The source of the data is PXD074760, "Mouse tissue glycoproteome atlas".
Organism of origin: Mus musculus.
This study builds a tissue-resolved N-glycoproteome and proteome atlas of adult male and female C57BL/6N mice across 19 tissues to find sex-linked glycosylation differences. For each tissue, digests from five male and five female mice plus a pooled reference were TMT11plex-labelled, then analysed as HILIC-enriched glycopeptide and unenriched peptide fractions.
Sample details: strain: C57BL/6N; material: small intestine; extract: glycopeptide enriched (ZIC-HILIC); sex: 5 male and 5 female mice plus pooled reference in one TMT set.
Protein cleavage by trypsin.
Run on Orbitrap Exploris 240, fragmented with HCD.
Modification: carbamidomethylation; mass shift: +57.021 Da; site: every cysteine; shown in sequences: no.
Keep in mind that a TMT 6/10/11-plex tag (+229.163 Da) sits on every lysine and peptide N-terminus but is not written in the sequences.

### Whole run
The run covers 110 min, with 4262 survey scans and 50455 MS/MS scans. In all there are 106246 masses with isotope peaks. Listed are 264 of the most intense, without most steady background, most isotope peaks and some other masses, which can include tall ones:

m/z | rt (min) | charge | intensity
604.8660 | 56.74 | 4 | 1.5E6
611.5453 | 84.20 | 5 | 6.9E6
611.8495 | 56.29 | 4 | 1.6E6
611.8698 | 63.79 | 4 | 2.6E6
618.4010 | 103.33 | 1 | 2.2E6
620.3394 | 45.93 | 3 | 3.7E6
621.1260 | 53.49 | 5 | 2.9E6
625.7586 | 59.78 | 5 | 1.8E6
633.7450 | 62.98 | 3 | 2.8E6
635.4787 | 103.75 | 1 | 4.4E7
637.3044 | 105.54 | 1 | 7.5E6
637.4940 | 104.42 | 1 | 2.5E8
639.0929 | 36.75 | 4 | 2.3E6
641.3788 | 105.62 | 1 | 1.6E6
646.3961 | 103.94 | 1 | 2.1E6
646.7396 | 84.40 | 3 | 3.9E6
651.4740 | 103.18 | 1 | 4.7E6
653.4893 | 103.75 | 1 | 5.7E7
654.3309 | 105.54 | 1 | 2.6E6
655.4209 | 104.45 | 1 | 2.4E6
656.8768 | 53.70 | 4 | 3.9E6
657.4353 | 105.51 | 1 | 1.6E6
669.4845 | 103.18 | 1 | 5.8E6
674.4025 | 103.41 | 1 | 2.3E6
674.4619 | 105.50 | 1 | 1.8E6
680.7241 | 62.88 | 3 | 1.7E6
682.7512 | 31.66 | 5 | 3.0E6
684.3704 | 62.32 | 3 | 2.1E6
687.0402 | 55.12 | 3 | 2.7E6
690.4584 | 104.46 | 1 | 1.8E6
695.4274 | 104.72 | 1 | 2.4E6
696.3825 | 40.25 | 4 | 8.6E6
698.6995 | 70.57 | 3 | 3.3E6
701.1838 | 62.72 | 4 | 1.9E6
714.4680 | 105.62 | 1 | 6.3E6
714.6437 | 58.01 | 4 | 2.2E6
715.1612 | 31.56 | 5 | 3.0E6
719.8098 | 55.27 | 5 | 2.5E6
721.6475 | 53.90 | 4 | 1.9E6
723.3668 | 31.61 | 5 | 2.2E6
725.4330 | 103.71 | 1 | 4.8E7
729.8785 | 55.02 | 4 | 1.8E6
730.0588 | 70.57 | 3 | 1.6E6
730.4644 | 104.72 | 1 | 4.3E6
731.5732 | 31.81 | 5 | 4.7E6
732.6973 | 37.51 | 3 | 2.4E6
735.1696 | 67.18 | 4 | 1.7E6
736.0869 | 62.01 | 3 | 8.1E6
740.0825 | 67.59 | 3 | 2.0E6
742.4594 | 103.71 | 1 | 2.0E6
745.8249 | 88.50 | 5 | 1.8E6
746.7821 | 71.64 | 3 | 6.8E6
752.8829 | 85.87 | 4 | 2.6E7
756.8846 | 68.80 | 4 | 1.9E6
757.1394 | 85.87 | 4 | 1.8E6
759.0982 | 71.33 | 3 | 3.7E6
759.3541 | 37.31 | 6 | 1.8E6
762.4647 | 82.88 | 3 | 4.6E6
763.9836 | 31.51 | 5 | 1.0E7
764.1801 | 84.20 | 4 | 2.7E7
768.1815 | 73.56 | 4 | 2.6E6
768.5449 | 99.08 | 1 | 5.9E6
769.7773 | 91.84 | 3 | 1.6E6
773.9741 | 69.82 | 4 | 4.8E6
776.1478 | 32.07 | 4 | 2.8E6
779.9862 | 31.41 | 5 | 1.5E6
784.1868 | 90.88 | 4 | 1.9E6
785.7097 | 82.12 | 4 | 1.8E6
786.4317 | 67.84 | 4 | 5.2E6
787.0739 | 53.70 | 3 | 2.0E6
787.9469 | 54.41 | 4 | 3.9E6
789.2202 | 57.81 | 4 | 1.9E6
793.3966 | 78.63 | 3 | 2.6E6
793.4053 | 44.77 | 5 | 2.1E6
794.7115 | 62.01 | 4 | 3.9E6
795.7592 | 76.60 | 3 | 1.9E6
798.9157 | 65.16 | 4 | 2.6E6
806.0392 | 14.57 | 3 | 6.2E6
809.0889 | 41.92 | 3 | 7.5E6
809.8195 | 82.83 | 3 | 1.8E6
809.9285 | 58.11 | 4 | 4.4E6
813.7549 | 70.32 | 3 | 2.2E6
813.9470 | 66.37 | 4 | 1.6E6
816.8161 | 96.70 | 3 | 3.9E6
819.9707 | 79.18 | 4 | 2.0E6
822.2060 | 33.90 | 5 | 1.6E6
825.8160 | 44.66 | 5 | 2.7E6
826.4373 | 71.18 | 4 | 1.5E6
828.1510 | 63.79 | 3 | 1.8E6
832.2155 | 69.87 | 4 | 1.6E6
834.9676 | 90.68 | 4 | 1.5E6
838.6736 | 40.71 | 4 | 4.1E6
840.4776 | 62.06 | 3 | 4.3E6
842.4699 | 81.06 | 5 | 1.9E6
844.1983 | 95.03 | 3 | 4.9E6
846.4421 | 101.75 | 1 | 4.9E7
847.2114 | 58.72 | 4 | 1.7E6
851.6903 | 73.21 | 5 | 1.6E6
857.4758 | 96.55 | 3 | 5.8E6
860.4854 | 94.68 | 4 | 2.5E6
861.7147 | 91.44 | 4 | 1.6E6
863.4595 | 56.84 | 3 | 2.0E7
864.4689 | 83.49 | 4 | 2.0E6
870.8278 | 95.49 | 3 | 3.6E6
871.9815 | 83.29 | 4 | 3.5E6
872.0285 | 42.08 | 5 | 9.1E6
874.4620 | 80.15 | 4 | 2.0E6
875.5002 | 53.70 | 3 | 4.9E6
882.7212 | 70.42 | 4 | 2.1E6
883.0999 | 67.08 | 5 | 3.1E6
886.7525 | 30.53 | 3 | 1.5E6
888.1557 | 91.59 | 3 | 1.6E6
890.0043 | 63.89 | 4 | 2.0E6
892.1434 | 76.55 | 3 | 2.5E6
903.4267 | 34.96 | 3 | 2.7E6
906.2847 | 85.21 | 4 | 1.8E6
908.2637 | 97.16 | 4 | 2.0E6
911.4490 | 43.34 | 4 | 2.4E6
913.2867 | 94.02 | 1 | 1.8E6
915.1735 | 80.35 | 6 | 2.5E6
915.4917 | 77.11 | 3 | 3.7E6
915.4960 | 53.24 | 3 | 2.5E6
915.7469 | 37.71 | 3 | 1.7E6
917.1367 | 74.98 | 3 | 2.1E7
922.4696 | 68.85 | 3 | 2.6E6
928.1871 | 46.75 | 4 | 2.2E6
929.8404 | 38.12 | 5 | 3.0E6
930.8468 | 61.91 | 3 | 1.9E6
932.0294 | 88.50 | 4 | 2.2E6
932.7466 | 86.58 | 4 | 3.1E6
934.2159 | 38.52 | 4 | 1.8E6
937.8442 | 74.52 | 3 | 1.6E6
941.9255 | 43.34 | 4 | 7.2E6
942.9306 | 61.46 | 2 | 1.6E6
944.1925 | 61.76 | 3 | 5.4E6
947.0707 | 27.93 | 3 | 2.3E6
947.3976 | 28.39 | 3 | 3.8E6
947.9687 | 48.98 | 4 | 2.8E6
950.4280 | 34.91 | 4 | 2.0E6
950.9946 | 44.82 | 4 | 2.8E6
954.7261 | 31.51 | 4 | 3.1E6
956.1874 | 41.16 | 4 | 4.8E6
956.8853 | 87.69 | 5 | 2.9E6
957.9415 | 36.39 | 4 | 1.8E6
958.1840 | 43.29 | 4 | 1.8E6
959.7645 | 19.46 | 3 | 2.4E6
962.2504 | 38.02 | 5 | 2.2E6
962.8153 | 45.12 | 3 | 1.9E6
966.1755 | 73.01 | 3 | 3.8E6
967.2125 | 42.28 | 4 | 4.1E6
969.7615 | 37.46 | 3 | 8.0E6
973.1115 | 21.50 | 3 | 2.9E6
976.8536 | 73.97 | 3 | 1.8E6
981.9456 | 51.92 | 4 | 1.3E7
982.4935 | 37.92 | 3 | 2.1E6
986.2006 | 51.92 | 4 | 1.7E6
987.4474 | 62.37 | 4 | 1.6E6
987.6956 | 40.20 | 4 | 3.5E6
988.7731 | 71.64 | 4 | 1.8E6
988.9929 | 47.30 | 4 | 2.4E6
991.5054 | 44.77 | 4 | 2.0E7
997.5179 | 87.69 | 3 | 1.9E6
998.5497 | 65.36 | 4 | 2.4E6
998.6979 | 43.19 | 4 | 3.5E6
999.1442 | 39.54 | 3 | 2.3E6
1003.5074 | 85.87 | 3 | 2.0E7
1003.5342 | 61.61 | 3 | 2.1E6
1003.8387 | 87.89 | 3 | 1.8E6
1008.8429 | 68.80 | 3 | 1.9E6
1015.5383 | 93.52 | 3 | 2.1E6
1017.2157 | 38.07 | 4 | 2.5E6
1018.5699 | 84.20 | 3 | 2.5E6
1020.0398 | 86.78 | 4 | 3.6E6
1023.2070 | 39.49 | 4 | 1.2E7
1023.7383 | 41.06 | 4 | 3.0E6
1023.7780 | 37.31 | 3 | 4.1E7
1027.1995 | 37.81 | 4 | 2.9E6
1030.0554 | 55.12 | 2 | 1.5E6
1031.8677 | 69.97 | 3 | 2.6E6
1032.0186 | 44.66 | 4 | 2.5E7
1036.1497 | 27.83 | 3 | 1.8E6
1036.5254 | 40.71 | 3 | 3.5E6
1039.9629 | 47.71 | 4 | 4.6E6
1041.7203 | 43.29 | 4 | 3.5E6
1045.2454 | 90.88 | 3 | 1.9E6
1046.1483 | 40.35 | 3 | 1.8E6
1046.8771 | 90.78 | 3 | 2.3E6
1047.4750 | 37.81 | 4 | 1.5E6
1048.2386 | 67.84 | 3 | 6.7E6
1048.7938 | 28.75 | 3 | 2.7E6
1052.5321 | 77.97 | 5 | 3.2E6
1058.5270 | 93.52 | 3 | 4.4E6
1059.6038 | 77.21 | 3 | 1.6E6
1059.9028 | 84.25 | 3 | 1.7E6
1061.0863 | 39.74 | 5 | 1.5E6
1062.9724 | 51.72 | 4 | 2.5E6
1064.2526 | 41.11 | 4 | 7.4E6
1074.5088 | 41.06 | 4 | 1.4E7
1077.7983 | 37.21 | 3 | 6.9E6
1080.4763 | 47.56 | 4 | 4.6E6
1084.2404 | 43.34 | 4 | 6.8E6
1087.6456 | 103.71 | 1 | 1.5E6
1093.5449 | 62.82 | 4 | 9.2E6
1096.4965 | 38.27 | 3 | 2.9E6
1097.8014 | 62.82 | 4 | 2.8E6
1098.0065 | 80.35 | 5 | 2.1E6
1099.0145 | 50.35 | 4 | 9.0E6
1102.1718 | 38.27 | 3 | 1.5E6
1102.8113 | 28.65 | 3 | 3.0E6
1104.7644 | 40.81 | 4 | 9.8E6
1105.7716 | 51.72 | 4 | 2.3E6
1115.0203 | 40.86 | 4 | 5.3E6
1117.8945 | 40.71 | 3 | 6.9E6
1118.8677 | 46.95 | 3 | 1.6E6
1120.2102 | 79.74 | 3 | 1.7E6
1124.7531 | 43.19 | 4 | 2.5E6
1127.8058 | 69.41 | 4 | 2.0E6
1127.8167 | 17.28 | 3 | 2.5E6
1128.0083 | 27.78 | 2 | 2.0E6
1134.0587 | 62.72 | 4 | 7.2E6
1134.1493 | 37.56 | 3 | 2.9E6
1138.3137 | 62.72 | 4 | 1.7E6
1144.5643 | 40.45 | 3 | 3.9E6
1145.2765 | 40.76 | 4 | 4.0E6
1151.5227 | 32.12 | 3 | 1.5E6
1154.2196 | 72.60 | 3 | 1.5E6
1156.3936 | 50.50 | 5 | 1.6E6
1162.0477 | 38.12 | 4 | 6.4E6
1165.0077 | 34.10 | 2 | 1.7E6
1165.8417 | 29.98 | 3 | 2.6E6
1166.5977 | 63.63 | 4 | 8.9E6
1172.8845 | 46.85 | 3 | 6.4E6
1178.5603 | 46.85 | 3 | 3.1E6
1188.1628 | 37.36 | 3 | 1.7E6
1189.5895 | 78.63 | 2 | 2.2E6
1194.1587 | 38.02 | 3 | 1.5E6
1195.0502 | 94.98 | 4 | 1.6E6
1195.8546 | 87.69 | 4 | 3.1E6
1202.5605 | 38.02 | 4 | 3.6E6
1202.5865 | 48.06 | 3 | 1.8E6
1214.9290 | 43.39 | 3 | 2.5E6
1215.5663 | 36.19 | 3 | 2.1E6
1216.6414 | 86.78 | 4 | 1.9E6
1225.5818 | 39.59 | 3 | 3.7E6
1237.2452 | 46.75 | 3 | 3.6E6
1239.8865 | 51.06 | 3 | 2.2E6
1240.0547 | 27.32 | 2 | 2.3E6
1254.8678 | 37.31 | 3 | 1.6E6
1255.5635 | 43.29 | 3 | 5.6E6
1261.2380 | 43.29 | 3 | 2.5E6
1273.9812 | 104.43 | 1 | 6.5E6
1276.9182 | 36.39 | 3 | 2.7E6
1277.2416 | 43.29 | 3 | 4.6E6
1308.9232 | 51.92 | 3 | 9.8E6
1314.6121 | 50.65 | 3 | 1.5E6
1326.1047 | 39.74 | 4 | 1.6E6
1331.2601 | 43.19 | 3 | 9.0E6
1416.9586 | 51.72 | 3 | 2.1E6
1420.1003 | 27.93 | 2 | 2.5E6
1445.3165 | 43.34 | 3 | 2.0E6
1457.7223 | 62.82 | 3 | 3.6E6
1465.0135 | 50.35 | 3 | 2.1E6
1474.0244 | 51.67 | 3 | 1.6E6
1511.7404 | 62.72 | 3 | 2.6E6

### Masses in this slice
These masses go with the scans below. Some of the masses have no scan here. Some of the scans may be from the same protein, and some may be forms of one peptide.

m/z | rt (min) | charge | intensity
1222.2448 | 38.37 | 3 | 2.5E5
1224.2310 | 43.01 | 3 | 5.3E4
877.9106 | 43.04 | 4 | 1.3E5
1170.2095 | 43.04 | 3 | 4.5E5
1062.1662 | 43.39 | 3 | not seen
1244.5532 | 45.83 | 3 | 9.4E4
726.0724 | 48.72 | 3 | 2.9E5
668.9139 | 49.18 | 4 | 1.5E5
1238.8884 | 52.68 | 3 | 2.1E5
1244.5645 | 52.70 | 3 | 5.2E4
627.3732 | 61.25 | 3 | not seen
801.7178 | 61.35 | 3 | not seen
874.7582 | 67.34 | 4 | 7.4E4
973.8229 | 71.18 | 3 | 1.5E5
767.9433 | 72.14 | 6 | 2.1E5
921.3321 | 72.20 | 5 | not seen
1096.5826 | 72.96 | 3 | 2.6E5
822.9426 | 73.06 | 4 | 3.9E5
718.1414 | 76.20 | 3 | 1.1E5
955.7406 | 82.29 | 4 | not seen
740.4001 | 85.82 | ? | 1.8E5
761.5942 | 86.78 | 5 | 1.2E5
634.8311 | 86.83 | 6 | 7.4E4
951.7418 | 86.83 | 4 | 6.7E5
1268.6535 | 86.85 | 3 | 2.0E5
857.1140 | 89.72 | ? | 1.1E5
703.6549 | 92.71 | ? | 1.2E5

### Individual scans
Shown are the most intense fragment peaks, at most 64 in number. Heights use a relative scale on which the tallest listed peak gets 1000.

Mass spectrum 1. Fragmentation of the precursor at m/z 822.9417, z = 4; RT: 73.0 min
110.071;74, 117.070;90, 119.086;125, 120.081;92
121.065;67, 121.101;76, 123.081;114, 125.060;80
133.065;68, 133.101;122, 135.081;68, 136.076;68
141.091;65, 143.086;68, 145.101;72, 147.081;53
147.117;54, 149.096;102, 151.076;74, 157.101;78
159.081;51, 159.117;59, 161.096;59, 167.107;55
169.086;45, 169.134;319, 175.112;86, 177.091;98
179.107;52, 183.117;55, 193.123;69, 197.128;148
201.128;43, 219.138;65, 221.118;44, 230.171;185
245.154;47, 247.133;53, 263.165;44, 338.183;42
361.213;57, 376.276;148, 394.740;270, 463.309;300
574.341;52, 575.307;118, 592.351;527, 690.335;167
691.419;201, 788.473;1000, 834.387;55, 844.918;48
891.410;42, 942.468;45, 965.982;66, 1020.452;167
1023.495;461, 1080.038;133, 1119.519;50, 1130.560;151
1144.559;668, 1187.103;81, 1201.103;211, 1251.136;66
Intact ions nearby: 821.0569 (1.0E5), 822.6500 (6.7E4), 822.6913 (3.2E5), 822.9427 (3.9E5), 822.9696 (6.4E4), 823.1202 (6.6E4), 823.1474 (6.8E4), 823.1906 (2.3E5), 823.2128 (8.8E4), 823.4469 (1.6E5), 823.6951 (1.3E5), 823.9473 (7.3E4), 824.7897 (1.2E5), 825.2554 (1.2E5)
Matches:
#1 MVDDGSGEVQVWRIEDLELVPVESK with an M+1 precursor (confidence 99%)
From: Villin-1 (Vil1, Q62468)
Peak labels: y1 376.276, y2 463.309, y3 592.351, y4 691.419, y5 788.473, y5 2+ 394.740, b1 361.213, b3 575.307, b4 690.335, b6 834.387, b7 891.410, b8 1020.452, b9 1119.519, b13 2+ 844.918, b15 2+ 965.982, b16 2+ 1023.495, b17 2+ 1080.038, b18 2+ 1144.559, b19 2+ 1201.103, y3-H2O 574.341, internal VP-CO 169.134, internal VP 197.128, whole tag 230.171

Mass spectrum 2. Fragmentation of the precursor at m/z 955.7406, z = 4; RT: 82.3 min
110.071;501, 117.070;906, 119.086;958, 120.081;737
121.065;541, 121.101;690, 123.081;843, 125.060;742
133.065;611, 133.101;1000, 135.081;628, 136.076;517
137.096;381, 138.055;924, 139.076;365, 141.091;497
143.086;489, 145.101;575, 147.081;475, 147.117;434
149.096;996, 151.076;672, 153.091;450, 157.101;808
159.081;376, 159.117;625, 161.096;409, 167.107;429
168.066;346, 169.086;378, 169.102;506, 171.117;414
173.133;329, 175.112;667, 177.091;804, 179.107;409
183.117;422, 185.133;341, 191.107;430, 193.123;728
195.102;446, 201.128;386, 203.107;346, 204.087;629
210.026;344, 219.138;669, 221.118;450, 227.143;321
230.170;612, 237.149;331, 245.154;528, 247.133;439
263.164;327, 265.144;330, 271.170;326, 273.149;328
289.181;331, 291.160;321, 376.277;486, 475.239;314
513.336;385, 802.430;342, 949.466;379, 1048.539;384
Matches:
#1 IEAMQM[Oxidation]VPVPSSTFGSFFDGDCYVVLAIHK (confidence 55%)
#2 IEAM[Oxidation]QMVPVPSSTFGSFFDGDCYVVLAIHK (confidence 5%)
From: Villin-1 (Vil1, Q62468), if the peptide is right
Peak labels (first sequence): y1 376.277, y2 513.336, b5 802.430, b6 949.466, b7 1048.539, imm(H) 110.071, imm(F) 120.081, imm(Y) 136.076, whole tag 230.170

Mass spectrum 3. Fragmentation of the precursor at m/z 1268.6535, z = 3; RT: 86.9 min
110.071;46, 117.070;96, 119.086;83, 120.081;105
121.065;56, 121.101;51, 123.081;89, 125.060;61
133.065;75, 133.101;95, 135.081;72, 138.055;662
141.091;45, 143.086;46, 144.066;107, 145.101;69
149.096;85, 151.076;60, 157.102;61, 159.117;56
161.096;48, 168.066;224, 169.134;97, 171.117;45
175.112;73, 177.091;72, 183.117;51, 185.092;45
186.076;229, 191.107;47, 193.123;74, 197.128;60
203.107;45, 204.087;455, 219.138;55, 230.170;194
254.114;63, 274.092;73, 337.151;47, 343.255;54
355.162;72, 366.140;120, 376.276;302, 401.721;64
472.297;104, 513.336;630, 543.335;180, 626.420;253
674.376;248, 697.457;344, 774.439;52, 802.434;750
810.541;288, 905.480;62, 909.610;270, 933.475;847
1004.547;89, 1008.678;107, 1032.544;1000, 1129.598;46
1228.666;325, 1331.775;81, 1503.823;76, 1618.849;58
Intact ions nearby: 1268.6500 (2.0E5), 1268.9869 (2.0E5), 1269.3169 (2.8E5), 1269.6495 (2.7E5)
Matches:
#1 IEAMQMVPVPSSTFGSFFDGDCYVVLAIHK (confidence 99%)
From: Villin-1 (Vil1, Q62468)
Peak labels: y1 376.276, y2 513.336, y3 626.420, y4 697.457, y5 810.541, y6 909.610, y7 1008.678, y9 1331.775, y11 1503.823, y12 1618.849, b1 343.255, b2 472.297, b3 543.335, b4 674.376, b5 802.434, b6 933.475, b7 1032.544, b8 1129.598, b9 1228.666, a5 774.439, a6 905.480, a7 1004.547, internal VP-CO 169.134, internal PS 185.092, internal VP 197.128, imm(H) 110.071, imm(F) 120.081, whole tag 230.170

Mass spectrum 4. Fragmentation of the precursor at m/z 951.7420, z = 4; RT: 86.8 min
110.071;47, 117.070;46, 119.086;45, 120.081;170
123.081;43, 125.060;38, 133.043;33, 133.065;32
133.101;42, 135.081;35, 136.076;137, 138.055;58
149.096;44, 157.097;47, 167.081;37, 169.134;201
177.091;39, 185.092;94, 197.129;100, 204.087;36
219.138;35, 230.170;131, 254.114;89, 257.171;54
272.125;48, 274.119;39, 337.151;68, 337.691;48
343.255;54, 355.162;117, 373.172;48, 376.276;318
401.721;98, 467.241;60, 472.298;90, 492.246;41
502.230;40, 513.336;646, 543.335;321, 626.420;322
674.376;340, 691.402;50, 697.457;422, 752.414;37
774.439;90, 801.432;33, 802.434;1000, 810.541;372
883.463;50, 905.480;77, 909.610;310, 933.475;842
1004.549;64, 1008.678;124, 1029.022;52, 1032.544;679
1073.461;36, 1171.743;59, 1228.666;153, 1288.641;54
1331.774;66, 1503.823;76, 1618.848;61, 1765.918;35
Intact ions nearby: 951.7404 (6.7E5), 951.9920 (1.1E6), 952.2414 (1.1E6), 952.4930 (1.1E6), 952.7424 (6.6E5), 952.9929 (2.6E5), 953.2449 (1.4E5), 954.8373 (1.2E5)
Same neutral mass as scan 3, in a different charge state and at about the same time. The peaks in common include that scan's y3, y4, y5, y6, y7, y9, y11 and y12.
Matches:
#1 IEAMQMVPVPSSTFGSFFDGDCYVVLAIHK (confidence 99%)
From: Villin-1 (Vil1, Q62468)
Peak labels: y1 376.276, y2 513.336, y2 2+ 257.171, y3 626.420, y4 697.457, y5 810.541, y6 909.610, y7 1008.678, y8 1171.743, y9 1331.774, y11 1503.823, y11 2+ 752.414, y12 1618.848, y13 1765.918, y13 2+ 883.463, y16 2+ 1029.022, y21 2+ 1288.641, b1 343.255, b2 472.298, b3 543.335, b4 674.376, b5 802.434, b6 933.475, b7 1032.544, b9 1228.666, a5 774.439, a6 905.480, a7 1004.549, internal PS-CO 157.097, internal PS-H2O 167.081, internal VP-CO 169.134, internal PS 185.092, internal VP 197.129, internal PSS-H2O 254.114, internal PSS 272.125, internal PSST 373.172, imm(H) 110.071, imm(F) 120.081, imm(C(cam)) 133.043, imm(Y) 136.076, whole tag 230.170

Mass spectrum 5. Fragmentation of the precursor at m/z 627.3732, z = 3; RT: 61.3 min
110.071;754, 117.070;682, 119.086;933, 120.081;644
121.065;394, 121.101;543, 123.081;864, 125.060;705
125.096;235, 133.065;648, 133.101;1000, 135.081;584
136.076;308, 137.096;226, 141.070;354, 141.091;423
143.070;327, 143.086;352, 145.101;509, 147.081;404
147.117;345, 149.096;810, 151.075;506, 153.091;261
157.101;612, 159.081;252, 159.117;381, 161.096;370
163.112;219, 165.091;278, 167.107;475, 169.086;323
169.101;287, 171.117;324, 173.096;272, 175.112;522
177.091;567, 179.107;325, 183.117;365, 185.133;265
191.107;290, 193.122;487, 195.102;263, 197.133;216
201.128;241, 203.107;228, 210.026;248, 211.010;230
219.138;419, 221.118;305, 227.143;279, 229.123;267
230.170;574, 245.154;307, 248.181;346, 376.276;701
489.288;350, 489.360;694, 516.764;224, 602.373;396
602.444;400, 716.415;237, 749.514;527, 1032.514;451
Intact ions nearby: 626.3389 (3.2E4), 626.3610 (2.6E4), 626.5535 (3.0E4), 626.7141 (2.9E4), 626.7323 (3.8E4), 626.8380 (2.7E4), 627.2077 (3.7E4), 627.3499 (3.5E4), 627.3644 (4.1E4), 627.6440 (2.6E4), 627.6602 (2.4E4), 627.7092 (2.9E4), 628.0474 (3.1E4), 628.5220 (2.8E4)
Matches:
#1 ATSLNSNDVFILK (confidence 99%)
From: Villin-1 (Vil1, Q62468)
Peak labels: y1 376.276, y2 489.360, y3 602.444, y4 749.514, b3 489.288, b4 602.373, b5 716.415, b8 1032.514, imm(F) 120.081, whole tag 230.170

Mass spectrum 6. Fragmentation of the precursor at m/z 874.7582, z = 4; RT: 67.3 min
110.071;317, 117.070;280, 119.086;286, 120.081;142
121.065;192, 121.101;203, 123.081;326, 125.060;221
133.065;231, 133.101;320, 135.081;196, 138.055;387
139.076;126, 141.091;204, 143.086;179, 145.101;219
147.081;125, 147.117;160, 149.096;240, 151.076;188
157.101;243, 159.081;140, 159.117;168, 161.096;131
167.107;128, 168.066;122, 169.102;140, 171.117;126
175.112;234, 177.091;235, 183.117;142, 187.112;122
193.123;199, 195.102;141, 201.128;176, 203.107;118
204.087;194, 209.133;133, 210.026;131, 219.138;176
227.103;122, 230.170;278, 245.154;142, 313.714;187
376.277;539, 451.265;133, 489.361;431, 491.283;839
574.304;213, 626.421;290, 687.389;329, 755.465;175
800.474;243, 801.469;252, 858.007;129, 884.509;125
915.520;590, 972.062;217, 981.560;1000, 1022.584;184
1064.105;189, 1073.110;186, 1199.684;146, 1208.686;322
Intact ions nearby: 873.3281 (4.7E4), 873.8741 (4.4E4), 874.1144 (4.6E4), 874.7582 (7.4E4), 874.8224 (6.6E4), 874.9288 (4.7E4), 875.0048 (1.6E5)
Matches:
#1 DTQLITVDEKLDITTLTGVPEEHIK (confidence 99%)
From: NADH dehydrogenase [ubiquinone] iron-sulfur protein 4, mitochondrial (Ndufs4, Q9CXZ1)
Peak labels: y1 376.277, y2 489.361, y3 626.421, y3 2+ 313.714, y4 755.465, y5 884.509, y6 981.560, y6 2+ 491.283, y10 3+ 451.265, b3 574.304, b4 687.389, b5 800.474, b10 2+ 801.469, b11 2+ 858.007, b12 2+ 915.520, b13 2+ 972.062, b14 2+ 1022.584, b15 2+ 1073.110, b18 2+ 1208.686, b15-H2O 2+ 1064.105, b18-H2O 2+ 1199.684, internal PE 227.103, imm(H) 110.071, whole tag 230.170

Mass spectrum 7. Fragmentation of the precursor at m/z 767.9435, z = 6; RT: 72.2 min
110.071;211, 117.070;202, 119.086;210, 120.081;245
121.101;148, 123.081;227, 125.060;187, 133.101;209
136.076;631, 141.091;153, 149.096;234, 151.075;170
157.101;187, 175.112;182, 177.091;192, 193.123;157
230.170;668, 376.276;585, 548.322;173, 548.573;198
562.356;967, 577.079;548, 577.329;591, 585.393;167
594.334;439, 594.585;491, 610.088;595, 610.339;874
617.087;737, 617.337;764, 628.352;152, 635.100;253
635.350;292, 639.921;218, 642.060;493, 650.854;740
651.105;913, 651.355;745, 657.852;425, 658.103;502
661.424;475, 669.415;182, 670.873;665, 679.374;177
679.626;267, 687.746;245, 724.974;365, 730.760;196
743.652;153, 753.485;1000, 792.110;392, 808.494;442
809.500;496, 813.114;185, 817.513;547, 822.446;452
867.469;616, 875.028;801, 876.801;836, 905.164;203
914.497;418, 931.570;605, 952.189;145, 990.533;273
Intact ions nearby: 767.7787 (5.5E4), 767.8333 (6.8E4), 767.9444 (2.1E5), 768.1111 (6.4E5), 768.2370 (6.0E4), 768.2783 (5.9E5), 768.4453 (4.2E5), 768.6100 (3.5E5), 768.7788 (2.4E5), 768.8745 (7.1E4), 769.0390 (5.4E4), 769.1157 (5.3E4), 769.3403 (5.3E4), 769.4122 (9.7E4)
Matches:
#1 EVATRPLTQDLLKHEDCYILDQGGLKIFVWK (confidence 99%)
From: Villin-1 (Vil1, Q62468)
Peak labels: y1 376.276, y2 562.356, y3 661.424, y4 808.494, y6 2+ 639.921, y8 2+ 724.974, y9 2+ 753.485, y10 2+ 817.513, y11 2+ 875.028, y12 2+ 931.570, b10 2+ 670.873, b13 3+ 642.060, b14 3+ 687.746, b15 3+ 730.760, b17 3+ 822.446, b18 3+ 876.801, b19 3+ 914.497, b20 3+ 952.189, b21 3+ 990.533, internal GGLK 585.393, imm(H) 110.071, imm(F) 120.081, imm(Y) 136.076, whole tag 230.170

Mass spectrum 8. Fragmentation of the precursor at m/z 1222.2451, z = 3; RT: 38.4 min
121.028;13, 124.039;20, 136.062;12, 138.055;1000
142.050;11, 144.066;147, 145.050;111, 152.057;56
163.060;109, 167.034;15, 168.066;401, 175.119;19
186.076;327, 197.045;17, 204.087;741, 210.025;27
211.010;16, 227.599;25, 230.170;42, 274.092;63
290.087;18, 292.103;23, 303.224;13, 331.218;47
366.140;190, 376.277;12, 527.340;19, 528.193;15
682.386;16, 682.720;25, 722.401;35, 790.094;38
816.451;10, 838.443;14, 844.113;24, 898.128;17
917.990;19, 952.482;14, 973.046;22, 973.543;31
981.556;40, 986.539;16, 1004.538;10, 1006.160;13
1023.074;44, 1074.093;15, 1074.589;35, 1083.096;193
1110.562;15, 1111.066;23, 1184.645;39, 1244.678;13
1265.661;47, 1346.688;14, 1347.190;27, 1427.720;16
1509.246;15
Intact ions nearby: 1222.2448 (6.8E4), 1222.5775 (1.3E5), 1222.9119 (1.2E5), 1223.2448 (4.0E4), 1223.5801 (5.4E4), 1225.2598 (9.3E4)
Matches:
#1 TPVLNCSVAVCKR plus an N-glycan near 1703 Da; its composition is open (confidence 90%)
From: Integrin alpha-M (Itgam, P05555)
Peak labels: y1 175.119, y12 2+ 816.451, b1 331.218, b3 527.340, a1 303.224, ox HexNAc fragment 138.055, ox HexNAc fragment 144.066, ox HexNAc-2H2O 168.066, ox HexNAc-H2O 186.076, ox HexNAc 204.087, ox HexHexNAc 366.140, ox Hex2HexNAc 528.193, Y1 3+ 722.401, Y2 3+ 790.094, Y3 3+ 844.113, Y4 3+ 898.128, Y0 2+ 981.556, Y1 2+ 1083.096, Y2 2+ 1184.645, Y3 2+ 1265.661, Y4 2+ 1346.688, Y5 2+ 1427.720, whole tag 230.170, Y4 2+ M+1 1347.190

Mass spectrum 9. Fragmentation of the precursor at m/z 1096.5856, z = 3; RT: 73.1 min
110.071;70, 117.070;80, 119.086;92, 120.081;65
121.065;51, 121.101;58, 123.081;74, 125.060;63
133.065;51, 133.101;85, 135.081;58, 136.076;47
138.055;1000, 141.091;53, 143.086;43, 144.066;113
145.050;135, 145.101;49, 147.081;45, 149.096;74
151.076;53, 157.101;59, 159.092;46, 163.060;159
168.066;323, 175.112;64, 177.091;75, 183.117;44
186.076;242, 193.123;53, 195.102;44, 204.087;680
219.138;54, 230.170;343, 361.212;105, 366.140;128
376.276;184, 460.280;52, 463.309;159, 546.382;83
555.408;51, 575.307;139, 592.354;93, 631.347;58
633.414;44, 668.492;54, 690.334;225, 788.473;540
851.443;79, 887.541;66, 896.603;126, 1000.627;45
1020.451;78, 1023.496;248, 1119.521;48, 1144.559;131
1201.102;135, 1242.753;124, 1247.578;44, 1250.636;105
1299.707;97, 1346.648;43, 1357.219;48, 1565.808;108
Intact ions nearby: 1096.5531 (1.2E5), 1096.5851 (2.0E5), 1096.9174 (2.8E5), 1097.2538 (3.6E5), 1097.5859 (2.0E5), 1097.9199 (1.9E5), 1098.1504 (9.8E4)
Matches:
#1 MVDDGSGEVQVWRIEDLELVPVESK (confidence 99%)
From: Villin-1 (Vil1, Q62468)
Peak labels: y1 376.276, y2 463.309, y3 592.354, y5 788.473, y6 887.541, y7 1000.627, y9 1242.753, y21 2+ 1299.707, y22 2+ 1357.219, b1 361.212, b2 460.280, b3 575.307, b4 690.334, b8 1020.451, b9 1119.521, b10 1247.578, b11 1346.648, b16 2+ 1023.496, b18 2+ 1144.559, b19 2+ 1201.102, b20 2+ 1250.636, imm(W) 159.092, whole tag 230.170

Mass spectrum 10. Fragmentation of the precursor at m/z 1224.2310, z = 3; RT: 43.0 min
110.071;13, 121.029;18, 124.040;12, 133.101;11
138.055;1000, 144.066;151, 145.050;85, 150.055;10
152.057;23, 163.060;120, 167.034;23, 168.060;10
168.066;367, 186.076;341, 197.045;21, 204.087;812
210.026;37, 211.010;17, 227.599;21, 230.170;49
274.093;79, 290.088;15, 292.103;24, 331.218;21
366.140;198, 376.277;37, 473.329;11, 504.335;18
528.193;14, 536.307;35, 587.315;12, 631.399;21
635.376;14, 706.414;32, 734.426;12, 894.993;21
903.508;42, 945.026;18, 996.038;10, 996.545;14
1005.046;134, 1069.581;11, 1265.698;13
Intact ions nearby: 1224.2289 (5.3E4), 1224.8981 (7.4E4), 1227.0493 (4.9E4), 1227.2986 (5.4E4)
Matches:
#1 TPVLNCSVAVCK with an N-glycan of about 1865 Da, composition not settled (confidence 90%)
From: Integrin alpha-M (Itgam, P05555)
Peak labels: y1 376.277, y2 536.307, y3 635.376, y4 706.414, b1 331.218, ox HexNAc fragment 138.055, ox HexNAc fragment 144.066, ox HexNAc-2H2O 168.066, ox HexNAc-H2O 186.076, ox HexNAc 204.087, ox HexHexNAc 366.140, ox Hex2HexNAc 528.193, Y0 2+ 903.508, Y1 2+ 1005.046, whole tag 230.170

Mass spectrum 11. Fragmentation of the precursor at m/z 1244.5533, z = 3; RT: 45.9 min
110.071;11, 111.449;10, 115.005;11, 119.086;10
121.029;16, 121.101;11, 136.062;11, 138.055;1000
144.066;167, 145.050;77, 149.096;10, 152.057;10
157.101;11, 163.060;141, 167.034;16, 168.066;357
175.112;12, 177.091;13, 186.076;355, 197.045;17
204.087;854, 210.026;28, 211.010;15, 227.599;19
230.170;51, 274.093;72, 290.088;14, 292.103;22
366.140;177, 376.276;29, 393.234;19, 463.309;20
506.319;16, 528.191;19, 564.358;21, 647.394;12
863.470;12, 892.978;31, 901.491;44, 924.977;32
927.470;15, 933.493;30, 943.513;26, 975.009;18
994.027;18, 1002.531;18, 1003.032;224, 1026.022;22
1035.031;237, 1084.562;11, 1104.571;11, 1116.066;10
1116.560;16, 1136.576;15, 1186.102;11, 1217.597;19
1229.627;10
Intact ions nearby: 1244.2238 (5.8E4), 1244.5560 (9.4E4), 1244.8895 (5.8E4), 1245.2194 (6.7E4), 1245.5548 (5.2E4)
Matches:
#1 YLNFTASEM[Oxidation]TSK with an N-glycan of about 1865 Da, composition not settled, taking the precursor as the M+1 isotope peak (confidence 90%)
From: Integrin alpha-M (Itgam, P05555)
Peak labels: y1 376.276, y2 463.309, y3 564.358, y6 927.470, b1 393.234, b2 506.319, y4-CH4SO 647.394, y6-CH4SO 863.470, ox HexNAc fragment 138.055, ox HexNAc fragment 144.066, ox HexNAc-2H2O 168.066, ox HexNAc-H2O 186.076, ox HexNAc 204.087, ox HexHexNAc 366.140, ox Hex2HexNAc 528.191, Y0 2+ 933.493, Y1 2+ 1035.031, Y2 2+ 1136.576, Y3 2+ 1217.597, whole tag 230.170

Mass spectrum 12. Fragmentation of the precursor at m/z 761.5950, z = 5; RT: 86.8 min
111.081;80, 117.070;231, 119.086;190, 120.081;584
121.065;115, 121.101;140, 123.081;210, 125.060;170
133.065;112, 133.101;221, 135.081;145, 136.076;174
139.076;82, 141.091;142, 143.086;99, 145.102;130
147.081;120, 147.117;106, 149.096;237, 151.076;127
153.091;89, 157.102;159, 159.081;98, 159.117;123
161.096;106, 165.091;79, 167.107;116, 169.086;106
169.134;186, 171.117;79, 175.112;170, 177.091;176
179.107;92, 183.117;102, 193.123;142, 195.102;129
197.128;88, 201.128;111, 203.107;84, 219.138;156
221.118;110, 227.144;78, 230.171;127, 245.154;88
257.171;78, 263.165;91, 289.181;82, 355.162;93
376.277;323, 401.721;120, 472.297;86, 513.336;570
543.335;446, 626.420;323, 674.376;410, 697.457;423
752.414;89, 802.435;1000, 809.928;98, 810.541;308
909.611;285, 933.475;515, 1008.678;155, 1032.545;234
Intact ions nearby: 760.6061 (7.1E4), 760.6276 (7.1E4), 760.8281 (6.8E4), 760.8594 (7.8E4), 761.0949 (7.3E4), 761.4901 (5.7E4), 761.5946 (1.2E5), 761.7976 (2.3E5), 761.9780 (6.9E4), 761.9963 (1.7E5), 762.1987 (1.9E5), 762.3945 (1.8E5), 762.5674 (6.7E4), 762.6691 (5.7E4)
The same neutral mass as scan 3, at another charge and at about the same time. Shared peaks include scan 3's b7, y1, y2, y3, y4, y5, y6 and y7.
Matches:
#1 IEAMQMVPVPSSTFGSFFDGDCYVVLAIHK (confidence 99%)
From: Villin-1 (Vil1, Q62468)
Peak labels: y1 376.277, y2 513.336, y2 2+ 257.171, y3 626.420, y4 697.457, y5 810.541, y6 909.611, y7 1008.678, y11 2+ 752.414, y12 2+ 809.928, b2 472.297, b3 543.335, b4 674.376, b5 802.435, b6 933.475, b7 1032.545, internal VP-CO 169.134, internal VP 197.128, imm(F) 120.081, imm(Y) 136.076, whole tag 230.171

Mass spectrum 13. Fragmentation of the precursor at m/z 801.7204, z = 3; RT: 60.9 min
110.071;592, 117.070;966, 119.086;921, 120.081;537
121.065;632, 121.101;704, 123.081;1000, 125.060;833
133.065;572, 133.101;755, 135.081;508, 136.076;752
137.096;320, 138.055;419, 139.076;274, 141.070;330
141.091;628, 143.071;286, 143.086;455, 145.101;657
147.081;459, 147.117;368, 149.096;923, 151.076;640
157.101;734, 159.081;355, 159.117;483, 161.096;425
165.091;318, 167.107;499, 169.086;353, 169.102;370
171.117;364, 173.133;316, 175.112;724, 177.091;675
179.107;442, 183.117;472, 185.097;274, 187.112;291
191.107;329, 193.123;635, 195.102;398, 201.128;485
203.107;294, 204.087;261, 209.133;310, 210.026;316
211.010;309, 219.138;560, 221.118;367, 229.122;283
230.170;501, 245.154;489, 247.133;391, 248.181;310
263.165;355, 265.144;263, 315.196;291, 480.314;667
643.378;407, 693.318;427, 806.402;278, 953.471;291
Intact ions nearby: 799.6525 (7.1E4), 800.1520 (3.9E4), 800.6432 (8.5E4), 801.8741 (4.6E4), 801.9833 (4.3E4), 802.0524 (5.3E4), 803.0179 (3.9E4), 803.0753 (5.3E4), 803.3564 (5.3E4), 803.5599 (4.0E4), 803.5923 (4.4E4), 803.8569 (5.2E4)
Matches:
#1 LHYFCEQDGAFLCVVCR (confidence 90%)
From: E3 ubiquitin-protein ligase TRIM31 (Trim31, Q8R0K2)
Peak labels: y5 693.318, y6 806.402, y7 953.471, b2 480.314, b3 643.378, imm(H) 110.071, imm(F) 120.081, imm(Y) 136.076, whole tag 230.170

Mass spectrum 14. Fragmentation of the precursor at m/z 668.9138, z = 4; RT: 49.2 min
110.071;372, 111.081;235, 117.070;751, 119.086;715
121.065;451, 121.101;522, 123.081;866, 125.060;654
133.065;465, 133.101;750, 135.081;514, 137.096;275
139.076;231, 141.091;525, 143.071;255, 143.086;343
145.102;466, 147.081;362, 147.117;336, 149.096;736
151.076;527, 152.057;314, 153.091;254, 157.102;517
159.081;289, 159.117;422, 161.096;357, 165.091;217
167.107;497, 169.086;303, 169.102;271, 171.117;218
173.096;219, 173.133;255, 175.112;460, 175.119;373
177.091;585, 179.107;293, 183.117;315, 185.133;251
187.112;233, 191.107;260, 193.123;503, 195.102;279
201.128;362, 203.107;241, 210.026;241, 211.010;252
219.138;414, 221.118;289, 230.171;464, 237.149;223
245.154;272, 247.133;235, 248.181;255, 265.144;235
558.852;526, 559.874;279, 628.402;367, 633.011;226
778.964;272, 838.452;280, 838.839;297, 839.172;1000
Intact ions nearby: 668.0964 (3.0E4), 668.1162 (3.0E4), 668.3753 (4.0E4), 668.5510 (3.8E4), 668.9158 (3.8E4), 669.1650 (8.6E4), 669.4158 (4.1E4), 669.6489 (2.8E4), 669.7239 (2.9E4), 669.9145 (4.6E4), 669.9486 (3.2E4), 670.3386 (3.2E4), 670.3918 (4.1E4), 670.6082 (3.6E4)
Matches:
#1 AALKLYHVSDSEGKLVVR (confidence 60%)
From: Villin-1 (Vil1, Q62468), if the peptide is right
Peak labels: y1 175.119, y8 2+ 558.852, b6 2+ 559.874, b7 2+ 628.402, b10 2+ 778.964, imm(H) 110.071, whole tag 230.171

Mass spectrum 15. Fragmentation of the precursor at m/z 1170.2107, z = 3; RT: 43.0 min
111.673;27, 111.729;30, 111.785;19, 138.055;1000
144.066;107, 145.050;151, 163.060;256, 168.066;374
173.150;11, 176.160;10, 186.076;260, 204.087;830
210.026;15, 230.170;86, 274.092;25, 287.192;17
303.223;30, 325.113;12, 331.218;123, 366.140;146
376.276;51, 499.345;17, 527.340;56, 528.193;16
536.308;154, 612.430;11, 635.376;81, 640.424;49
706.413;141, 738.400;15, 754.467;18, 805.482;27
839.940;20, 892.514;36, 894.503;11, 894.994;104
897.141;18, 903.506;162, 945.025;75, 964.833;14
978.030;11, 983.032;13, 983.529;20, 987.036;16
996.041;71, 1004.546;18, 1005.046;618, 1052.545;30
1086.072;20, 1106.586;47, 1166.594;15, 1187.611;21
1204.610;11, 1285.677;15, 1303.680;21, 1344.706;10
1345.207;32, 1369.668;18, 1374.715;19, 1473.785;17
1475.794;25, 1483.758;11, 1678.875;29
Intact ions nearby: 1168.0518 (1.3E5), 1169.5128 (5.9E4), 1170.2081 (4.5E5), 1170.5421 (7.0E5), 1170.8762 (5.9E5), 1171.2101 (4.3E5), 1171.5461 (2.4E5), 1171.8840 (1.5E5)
Matches:
#1 TPVLNCSVAVCK carrying about 1703 Da of N-glycan of unsettled composition (confidence 90%)
From: Integrin alpha-M (Itgam, P05555)
Peak labels: y1 376.276, y2 536.308, y3 635.376, y4 706.413, y5 805.482, y6 892.514, y7 1052.545, y8 1166.594, y11 1475.794, y11 2+ 738.400, b1 331.218, b3 527.340, b4 640.424, b5 754.467, a1 303.223, a3 499.345, a4 612.430, ox HexNAc fragment 138.055, ox HexNAc fragment 144.066, ox HexNAc-2H2O 168.066, ox HexNAc-H2O 186.076, ox HexNAc 204.087, ox HexHexNAc 366.140, ox Hex2HexNAc 528.193, Y0 2+ 903.506, Y1 2+ 1005.046, Y2 2+ 1106.586, Y3 2+ 1187.611, whole tag 230.170

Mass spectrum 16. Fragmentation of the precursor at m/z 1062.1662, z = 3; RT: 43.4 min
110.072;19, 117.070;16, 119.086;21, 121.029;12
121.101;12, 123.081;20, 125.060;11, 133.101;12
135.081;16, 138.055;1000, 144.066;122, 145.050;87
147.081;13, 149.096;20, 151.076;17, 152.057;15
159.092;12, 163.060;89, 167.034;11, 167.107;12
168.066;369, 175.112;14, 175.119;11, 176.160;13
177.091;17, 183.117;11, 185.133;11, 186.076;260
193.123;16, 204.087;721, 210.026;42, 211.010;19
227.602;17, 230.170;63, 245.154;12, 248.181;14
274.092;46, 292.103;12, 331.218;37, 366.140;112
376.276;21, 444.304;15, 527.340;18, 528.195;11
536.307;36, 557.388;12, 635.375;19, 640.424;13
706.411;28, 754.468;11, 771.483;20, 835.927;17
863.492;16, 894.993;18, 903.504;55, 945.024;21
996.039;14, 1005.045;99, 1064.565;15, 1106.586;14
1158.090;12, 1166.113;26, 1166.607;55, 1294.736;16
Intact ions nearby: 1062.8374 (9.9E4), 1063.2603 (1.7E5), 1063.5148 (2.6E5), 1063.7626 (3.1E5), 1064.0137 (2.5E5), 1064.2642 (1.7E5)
Matches:
#1 TPVLNCSVAVCK plus an N-glycan near 1378 Da; its composition is open (confidence 90%)
From: Integrin alpha-M (Itgam, P05555)
Peak labels: y1 376.276, y2 536.307, y3 635.375, y4 706.411, b1 331.218, b3 527.340, b4 640.424, b5 754.468, ox HexNAc fragment 138.055, ox HexNAc fragment 144.066, ox HexNAc-2H2O 168.066, ox HexNAc-H2O 186.076, ox HexNAc 204.087, ox HexHexNAc 366.140, ox Hex2HexNAc 528.195, Y0 2+ 903.504, Y1 2+ 1005.045, Y2 2+ 1106.586, whole tag 230.170

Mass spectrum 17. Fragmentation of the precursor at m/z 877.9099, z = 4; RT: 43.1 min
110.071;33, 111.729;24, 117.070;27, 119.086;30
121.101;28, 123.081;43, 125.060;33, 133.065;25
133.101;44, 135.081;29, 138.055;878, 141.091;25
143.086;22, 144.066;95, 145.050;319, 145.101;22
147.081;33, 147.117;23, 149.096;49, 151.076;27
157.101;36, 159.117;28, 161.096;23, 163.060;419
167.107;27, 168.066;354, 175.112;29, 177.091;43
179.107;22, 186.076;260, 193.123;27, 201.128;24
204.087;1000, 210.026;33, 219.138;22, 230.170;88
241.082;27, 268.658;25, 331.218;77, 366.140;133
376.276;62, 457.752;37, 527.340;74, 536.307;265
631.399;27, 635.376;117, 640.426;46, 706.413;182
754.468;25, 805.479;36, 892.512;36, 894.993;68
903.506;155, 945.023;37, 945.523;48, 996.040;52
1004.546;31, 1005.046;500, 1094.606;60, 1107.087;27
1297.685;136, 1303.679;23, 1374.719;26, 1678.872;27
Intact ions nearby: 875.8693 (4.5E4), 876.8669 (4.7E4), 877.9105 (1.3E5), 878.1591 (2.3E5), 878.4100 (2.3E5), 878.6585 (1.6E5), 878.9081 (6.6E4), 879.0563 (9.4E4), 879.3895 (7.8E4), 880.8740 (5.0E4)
Matches:
#1 TPVLNCSVAVCK with an N-glycan of about 1703 Da, composition not settled (confidence 90%)
From: Integrin alpha-M (Itgam, P05555)
Peak labels: y1 376.276, y2 536.307, y2 2+ 268.658, y3 635.376, y4 706.413, y5 805.479, y6 892.512, b1 331.218, b3 527.340, b4 640.426, b5 754.468, ox HexNAc fragment 138.055, ox HexNAc fragment 144.066, ox HexNAc-2H2O 168.066, ox HexNAc-H2O 186.076, ox HexNAc 204.087, ox HexHexNAc 366.140, Y0 2+ 903.506, Y1 2+ 1005.046, whole tag 230.170

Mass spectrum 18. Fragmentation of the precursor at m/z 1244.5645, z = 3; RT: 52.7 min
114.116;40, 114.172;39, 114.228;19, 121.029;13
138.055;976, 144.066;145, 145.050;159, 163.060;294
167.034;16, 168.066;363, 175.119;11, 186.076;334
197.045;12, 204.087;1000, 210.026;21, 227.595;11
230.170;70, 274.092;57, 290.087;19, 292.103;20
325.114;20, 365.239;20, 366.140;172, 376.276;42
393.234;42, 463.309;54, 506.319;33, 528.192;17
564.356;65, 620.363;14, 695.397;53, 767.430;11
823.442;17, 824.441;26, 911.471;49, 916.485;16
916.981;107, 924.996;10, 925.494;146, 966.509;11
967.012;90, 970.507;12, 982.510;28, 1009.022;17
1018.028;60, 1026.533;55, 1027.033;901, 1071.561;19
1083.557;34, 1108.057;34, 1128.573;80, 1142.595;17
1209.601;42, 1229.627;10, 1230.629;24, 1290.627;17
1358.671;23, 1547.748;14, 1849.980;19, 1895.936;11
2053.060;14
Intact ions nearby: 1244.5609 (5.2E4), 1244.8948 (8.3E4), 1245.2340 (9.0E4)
Matches:
#1 YLNFTASEMTSK, glycosylated (about 1882 Da of glycan, composition uncertain) (confidence 90%)
From: Integrin alpha-M (Itgam, P05555)
Peak labels: y1 376.276, y2 463.309, y3 564.356, y4 695.397, y5 824.441, y6 911.471, y7 982.510, y8 1083.557, y9 1230.629, b1 393.234, b2 506.319, b3 620.363, b4 767.430, a1 365.239, ox HexNAc fragment 138.055, ox HexNAc fragment 144.066, ox HexNAc-2H2O 168.066, ox HexNAc-H2O 186.076, ox HexNAc 204.087, ox NeuAc-H2O 274.092, ox NeuAc 292.103, ox HexHexNAc 366.140, ox Hex2HexNAc 528.192, Y0 2+ 925.494, Y1 2+ 1027.033, Y2 2+ 1128.573, Y3 2+ 1209.601, Y4 2+ 1290.627, Y0 1849.980, Y1 2053.060, whole tag 230.170

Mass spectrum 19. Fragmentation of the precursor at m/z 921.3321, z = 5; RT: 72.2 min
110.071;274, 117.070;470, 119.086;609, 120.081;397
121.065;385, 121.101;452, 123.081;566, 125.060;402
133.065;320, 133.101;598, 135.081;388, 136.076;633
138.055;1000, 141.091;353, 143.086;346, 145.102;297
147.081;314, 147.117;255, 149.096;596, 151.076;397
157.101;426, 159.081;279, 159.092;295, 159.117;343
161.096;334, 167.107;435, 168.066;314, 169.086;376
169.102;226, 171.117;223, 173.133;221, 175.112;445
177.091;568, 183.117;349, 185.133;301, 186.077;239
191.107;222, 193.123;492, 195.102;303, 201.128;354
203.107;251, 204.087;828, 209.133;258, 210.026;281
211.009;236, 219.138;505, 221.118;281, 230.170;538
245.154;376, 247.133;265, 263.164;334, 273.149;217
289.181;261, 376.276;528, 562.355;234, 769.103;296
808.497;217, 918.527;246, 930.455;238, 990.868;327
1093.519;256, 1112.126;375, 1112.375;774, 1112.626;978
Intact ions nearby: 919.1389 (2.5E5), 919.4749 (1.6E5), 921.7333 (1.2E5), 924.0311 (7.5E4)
The same neutral mass as scan 7, in a different charge state and at about the same time. Recurring here: that scan's y1, y2 and y4.
Matches:
#1 EVATRPLTQDLLKHEDCYILDQGGLKIFVWK (confidence 60%)
From: Villin-1 (Vil1, Q62468), if the peptide is right
Peak labels: y1 376.276, y2 562.355, y4 808.497, b16 3+ 769.103, imm(H) 110.071, imm(F) 120.081, imm(Y) 136.076, imm(W) 159.092, whole tag 230.170

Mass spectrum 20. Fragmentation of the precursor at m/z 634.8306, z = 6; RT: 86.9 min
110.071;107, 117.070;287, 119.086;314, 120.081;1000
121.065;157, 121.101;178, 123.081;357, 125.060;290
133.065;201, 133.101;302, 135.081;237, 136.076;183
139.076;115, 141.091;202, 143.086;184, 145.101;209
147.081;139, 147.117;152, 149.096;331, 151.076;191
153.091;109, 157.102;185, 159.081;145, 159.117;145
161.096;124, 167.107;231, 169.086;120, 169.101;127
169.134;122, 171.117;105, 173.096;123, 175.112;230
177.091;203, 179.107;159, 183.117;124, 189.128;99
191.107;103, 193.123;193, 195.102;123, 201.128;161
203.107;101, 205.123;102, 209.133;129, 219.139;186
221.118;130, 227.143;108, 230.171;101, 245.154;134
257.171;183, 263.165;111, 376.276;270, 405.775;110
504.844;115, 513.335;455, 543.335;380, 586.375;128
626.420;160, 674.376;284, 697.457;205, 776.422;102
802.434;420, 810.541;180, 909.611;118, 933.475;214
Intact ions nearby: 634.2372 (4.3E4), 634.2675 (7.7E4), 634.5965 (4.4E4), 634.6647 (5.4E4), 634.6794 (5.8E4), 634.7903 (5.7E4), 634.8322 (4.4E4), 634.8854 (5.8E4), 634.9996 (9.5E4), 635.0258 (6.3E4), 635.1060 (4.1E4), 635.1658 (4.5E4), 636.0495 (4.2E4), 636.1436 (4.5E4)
The same neutral mass as scan 4, in a different charge state and at about the same time. Recurring here: that scan's b6, y1, y2, y2 2+, y3, y4, y5 and y6.
Matches:
#1 IEAMQMVPVPSSTFGSFFDGDCYVVLAIHK (confidence 90%)
From: Villin-1 (Vil1, Q62468)
Peak labels: y1 376.276, y2 513.335, y2 2+ 257.171, y3 626.420, y4 697.457, y5 810.541, y5 2+ 405.775, y6 909.611, y7 2+ 504.844, y8 2+ 586.375, b3 543.335, b4 674.376, b5 802.434, b6 933.475, imm(H) 110.071, imm(F) 120.081, imm(Y) 136.076, whole tag 230.171

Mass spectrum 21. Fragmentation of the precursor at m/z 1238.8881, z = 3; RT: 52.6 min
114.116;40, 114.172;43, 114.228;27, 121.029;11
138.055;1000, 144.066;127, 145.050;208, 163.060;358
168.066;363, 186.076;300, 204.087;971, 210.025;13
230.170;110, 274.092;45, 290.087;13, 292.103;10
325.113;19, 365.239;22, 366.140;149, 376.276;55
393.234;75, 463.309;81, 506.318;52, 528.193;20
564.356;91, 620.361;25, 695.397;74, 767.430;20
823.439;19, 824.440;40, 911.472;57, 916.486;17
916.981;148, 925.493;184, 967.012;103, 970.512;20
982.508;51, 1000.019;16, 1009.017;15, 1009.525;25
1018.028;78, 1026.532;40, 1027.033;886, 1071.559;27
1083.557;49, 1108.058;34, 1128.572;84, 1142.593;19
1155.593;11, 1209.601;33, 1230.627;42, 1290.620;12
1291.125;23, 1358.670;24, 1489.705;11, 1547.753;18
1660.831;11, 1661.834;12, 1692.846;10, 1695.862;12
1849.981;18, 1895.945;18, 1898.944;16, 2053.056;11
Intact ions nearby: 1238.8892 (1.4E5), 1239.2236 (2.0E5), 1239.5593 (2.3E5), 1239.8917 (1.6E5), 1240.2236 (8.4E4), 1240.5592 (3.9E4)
Matches:
#1 YLNFTASEMTSK with an N-glycan of about 1865 Da, composition not settled (confidence 90%)
From: Integrin alpha-M (Itgam, P05555)
Peak labels: y1 376.276, y2 463.309, y3 564.356, y4 695.397, y5 824.440, y6 911.472, y7 982.508, y8 1083.557, y9 1230.627, b1 393.234, b2 506.318, b3 620.361, b4 767.430, b8 1155.593, b7-NH3 1009.525, a1 365.239, ox HexNAc fragment 138.055, ox HexNAc fragment 144.066, ox HexNAc-2H2O 168.066, ox HexNAc-H2O 186.076, ox HexNAc 204.087, ox HexHexNAc 366.140, ox Hex2HexNAc 528.193, Y0 2+ 925.493, Y1 2+ 1027.033, Y2 2+ 1128.572, Y3 2+ 1209.601, Y4 2+ 1290.620, Y0 1849.981, Y1 2053.056, whole tag 230.170, Y4 2+ M+1 1291.125

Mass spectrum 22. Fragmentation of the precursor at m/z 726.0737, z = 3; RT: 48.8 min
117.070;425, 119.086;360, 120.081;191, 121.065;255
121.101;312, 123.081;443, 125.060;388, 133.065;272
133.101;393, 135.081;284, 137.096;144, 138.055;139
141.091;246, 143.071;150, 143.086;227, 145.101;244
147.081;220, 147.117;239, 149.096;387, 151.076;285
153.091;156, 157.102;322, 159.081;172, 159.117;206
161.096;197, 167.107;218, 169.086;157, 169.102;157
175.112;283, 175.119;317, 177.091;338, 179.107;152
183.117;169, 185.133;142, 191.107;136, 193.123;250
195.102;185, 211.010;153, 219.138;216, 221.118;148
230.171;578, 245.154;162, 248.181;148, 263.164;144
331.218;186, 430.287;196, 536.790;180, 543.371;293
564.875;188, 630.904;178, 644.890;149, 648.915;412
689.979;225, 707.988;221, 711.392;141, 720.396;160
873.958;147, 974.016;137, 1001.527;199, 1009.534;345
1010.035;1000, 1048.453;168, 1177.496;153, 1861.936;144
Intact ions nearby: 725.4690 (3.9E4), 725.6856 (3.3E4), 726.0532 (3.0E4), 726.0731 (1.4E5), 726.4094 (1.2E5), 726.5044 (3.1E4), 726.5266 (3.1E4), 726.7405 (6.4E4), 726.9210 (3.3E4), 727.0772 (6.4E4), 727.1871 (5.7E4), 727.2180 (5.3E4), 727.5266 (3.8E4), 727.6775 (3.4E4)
Matches:
#1 TVLVKECYSTFTNR (confidence 99%)
From: Cytochrome P450 3A13 (Cyp3a13, Q64464)
Peak labels: y1 175.119, y8 1048.453, y9 1177.496, y12 2+ 873.958, b1 331.218, b2 430.287, b3 543.371, b6 2+ 564.875, b7 2+ 644.890, precursor-NH3 3+ 720.396, imm(F) 120.081, whole tag 230.171

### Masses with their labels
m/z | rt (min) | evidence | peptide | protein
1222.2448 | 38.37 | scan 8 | TPVLNCSVAVCKR, glycosylated (about 1703 Da of glycan, composition uncertain) | Itgam
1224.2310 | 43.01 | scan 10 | TPVLNCSVAVCK carrying about 1865 Da of N-glycan of unsettled composition | Itgam
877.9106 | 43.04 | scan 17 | TPVLNCSVAVCK plus an N-glycan near 1703 Da; its composition is open | Itgam
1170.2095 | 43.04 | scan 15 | TPVLNCSVAVCK plus an N-glycan near 1703 Da; its composition is open | Itgam
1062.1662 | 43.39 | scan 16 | TPVLNCSVAVCK, glycosylated (about 1378 Da of glycan, composition uncertain) | Itgam
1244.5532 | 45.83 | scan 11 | YLNFTASEM[Oxidation]TSK, glycosylated (about 1865 Da of glycan, composition uncertain), taking the precursor as the M+1 isotope peak | Itgam
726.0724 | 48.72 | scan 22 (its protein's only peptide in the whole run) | TVLVKECYSTFTNR | Cyp3a13 (rests on one peptide)
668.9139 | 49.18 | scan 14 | AALKLYHVSDSEGKLVVR (uncertain) | Vil1, if the peptide is right
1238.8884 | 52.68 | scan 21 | YLNFTASEMTSK plus an N-glycan near 1865 Da; its composition is open | Itgam
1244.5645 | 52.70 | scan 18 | YLNFTASEMTSK plus an N-glycan near 1882 Da; its composition is open | Itgam
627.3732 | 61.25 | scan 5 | ATSLNSNDVFILK | Vil1
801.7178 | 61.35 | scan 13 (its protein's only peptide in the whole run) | LHYFCEQDGAFLCVVCR | Trim31 (rests on one peptide)
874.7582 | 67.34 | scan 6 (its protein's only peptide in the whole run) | DTQLITVDEKLDITTLTGVPEEHIK | Ndufs4 (rests on one peptide)
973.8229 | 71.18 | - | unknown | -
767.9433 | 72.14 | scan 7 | EVATRPLTQDLLKHEDCYILDQGGLKIFVWK | Vil1
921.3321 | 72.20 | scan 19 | EVATRPLTQDLLKHEDCYILDQGGLKIFVWK (uncertain) | Vil1, if the peptide is right
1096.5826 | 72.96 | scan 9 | MVDDGSGEVQVWRIEDLELVPVESK | Vil1
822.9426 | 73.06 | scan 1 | MVDDGSGEVQVWRIEDLELVPVESK with an M+1 precursor | Vil1
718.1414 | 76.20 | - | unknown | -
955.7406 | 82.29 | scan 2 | IEAMQM[Oxidation]VPVPSSTFGSFFDGDCYVVLAIHK (uncertain) | Vil1, if the peptide is right
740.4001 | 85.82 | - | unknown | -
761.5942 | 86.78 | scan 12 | IEAMQMVPVPSSTFGSFFDGDCYVVLAIHK | Vil1
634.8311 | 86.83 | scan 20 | IEAMQMVPVPSSTFGSFFDGDCYVVLAIHK | Vil1
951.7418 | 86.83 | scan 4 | IEAMQMVPVPSSTFGSFFDGDCYVVLAIHK | Vil1
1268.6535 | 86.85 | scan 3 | IEAMQMVPVPSSTFGSFFDGDCYVVLAIHK | Vil1
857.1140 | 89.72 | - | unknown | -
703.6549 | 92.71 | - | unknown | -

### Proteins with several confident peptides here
- Scans 1, 3, 4, 5, 7, 9, 12 and 20: 4 peptides of Villin-1 (Vil1, Q62468). These scans cover residues 24-53, 269-299, 392-416 and 537-549 of its 827 residues. Scans 2, 14 and 19 may belong here too.
- Scans 8, 10, 11, 15, 16, 17, 18 and 21: 3 peptides of Integrin alpha-M (Itgam, P05555). These scans cover residues 939-950 and 1018-1030 of its 1153 residues.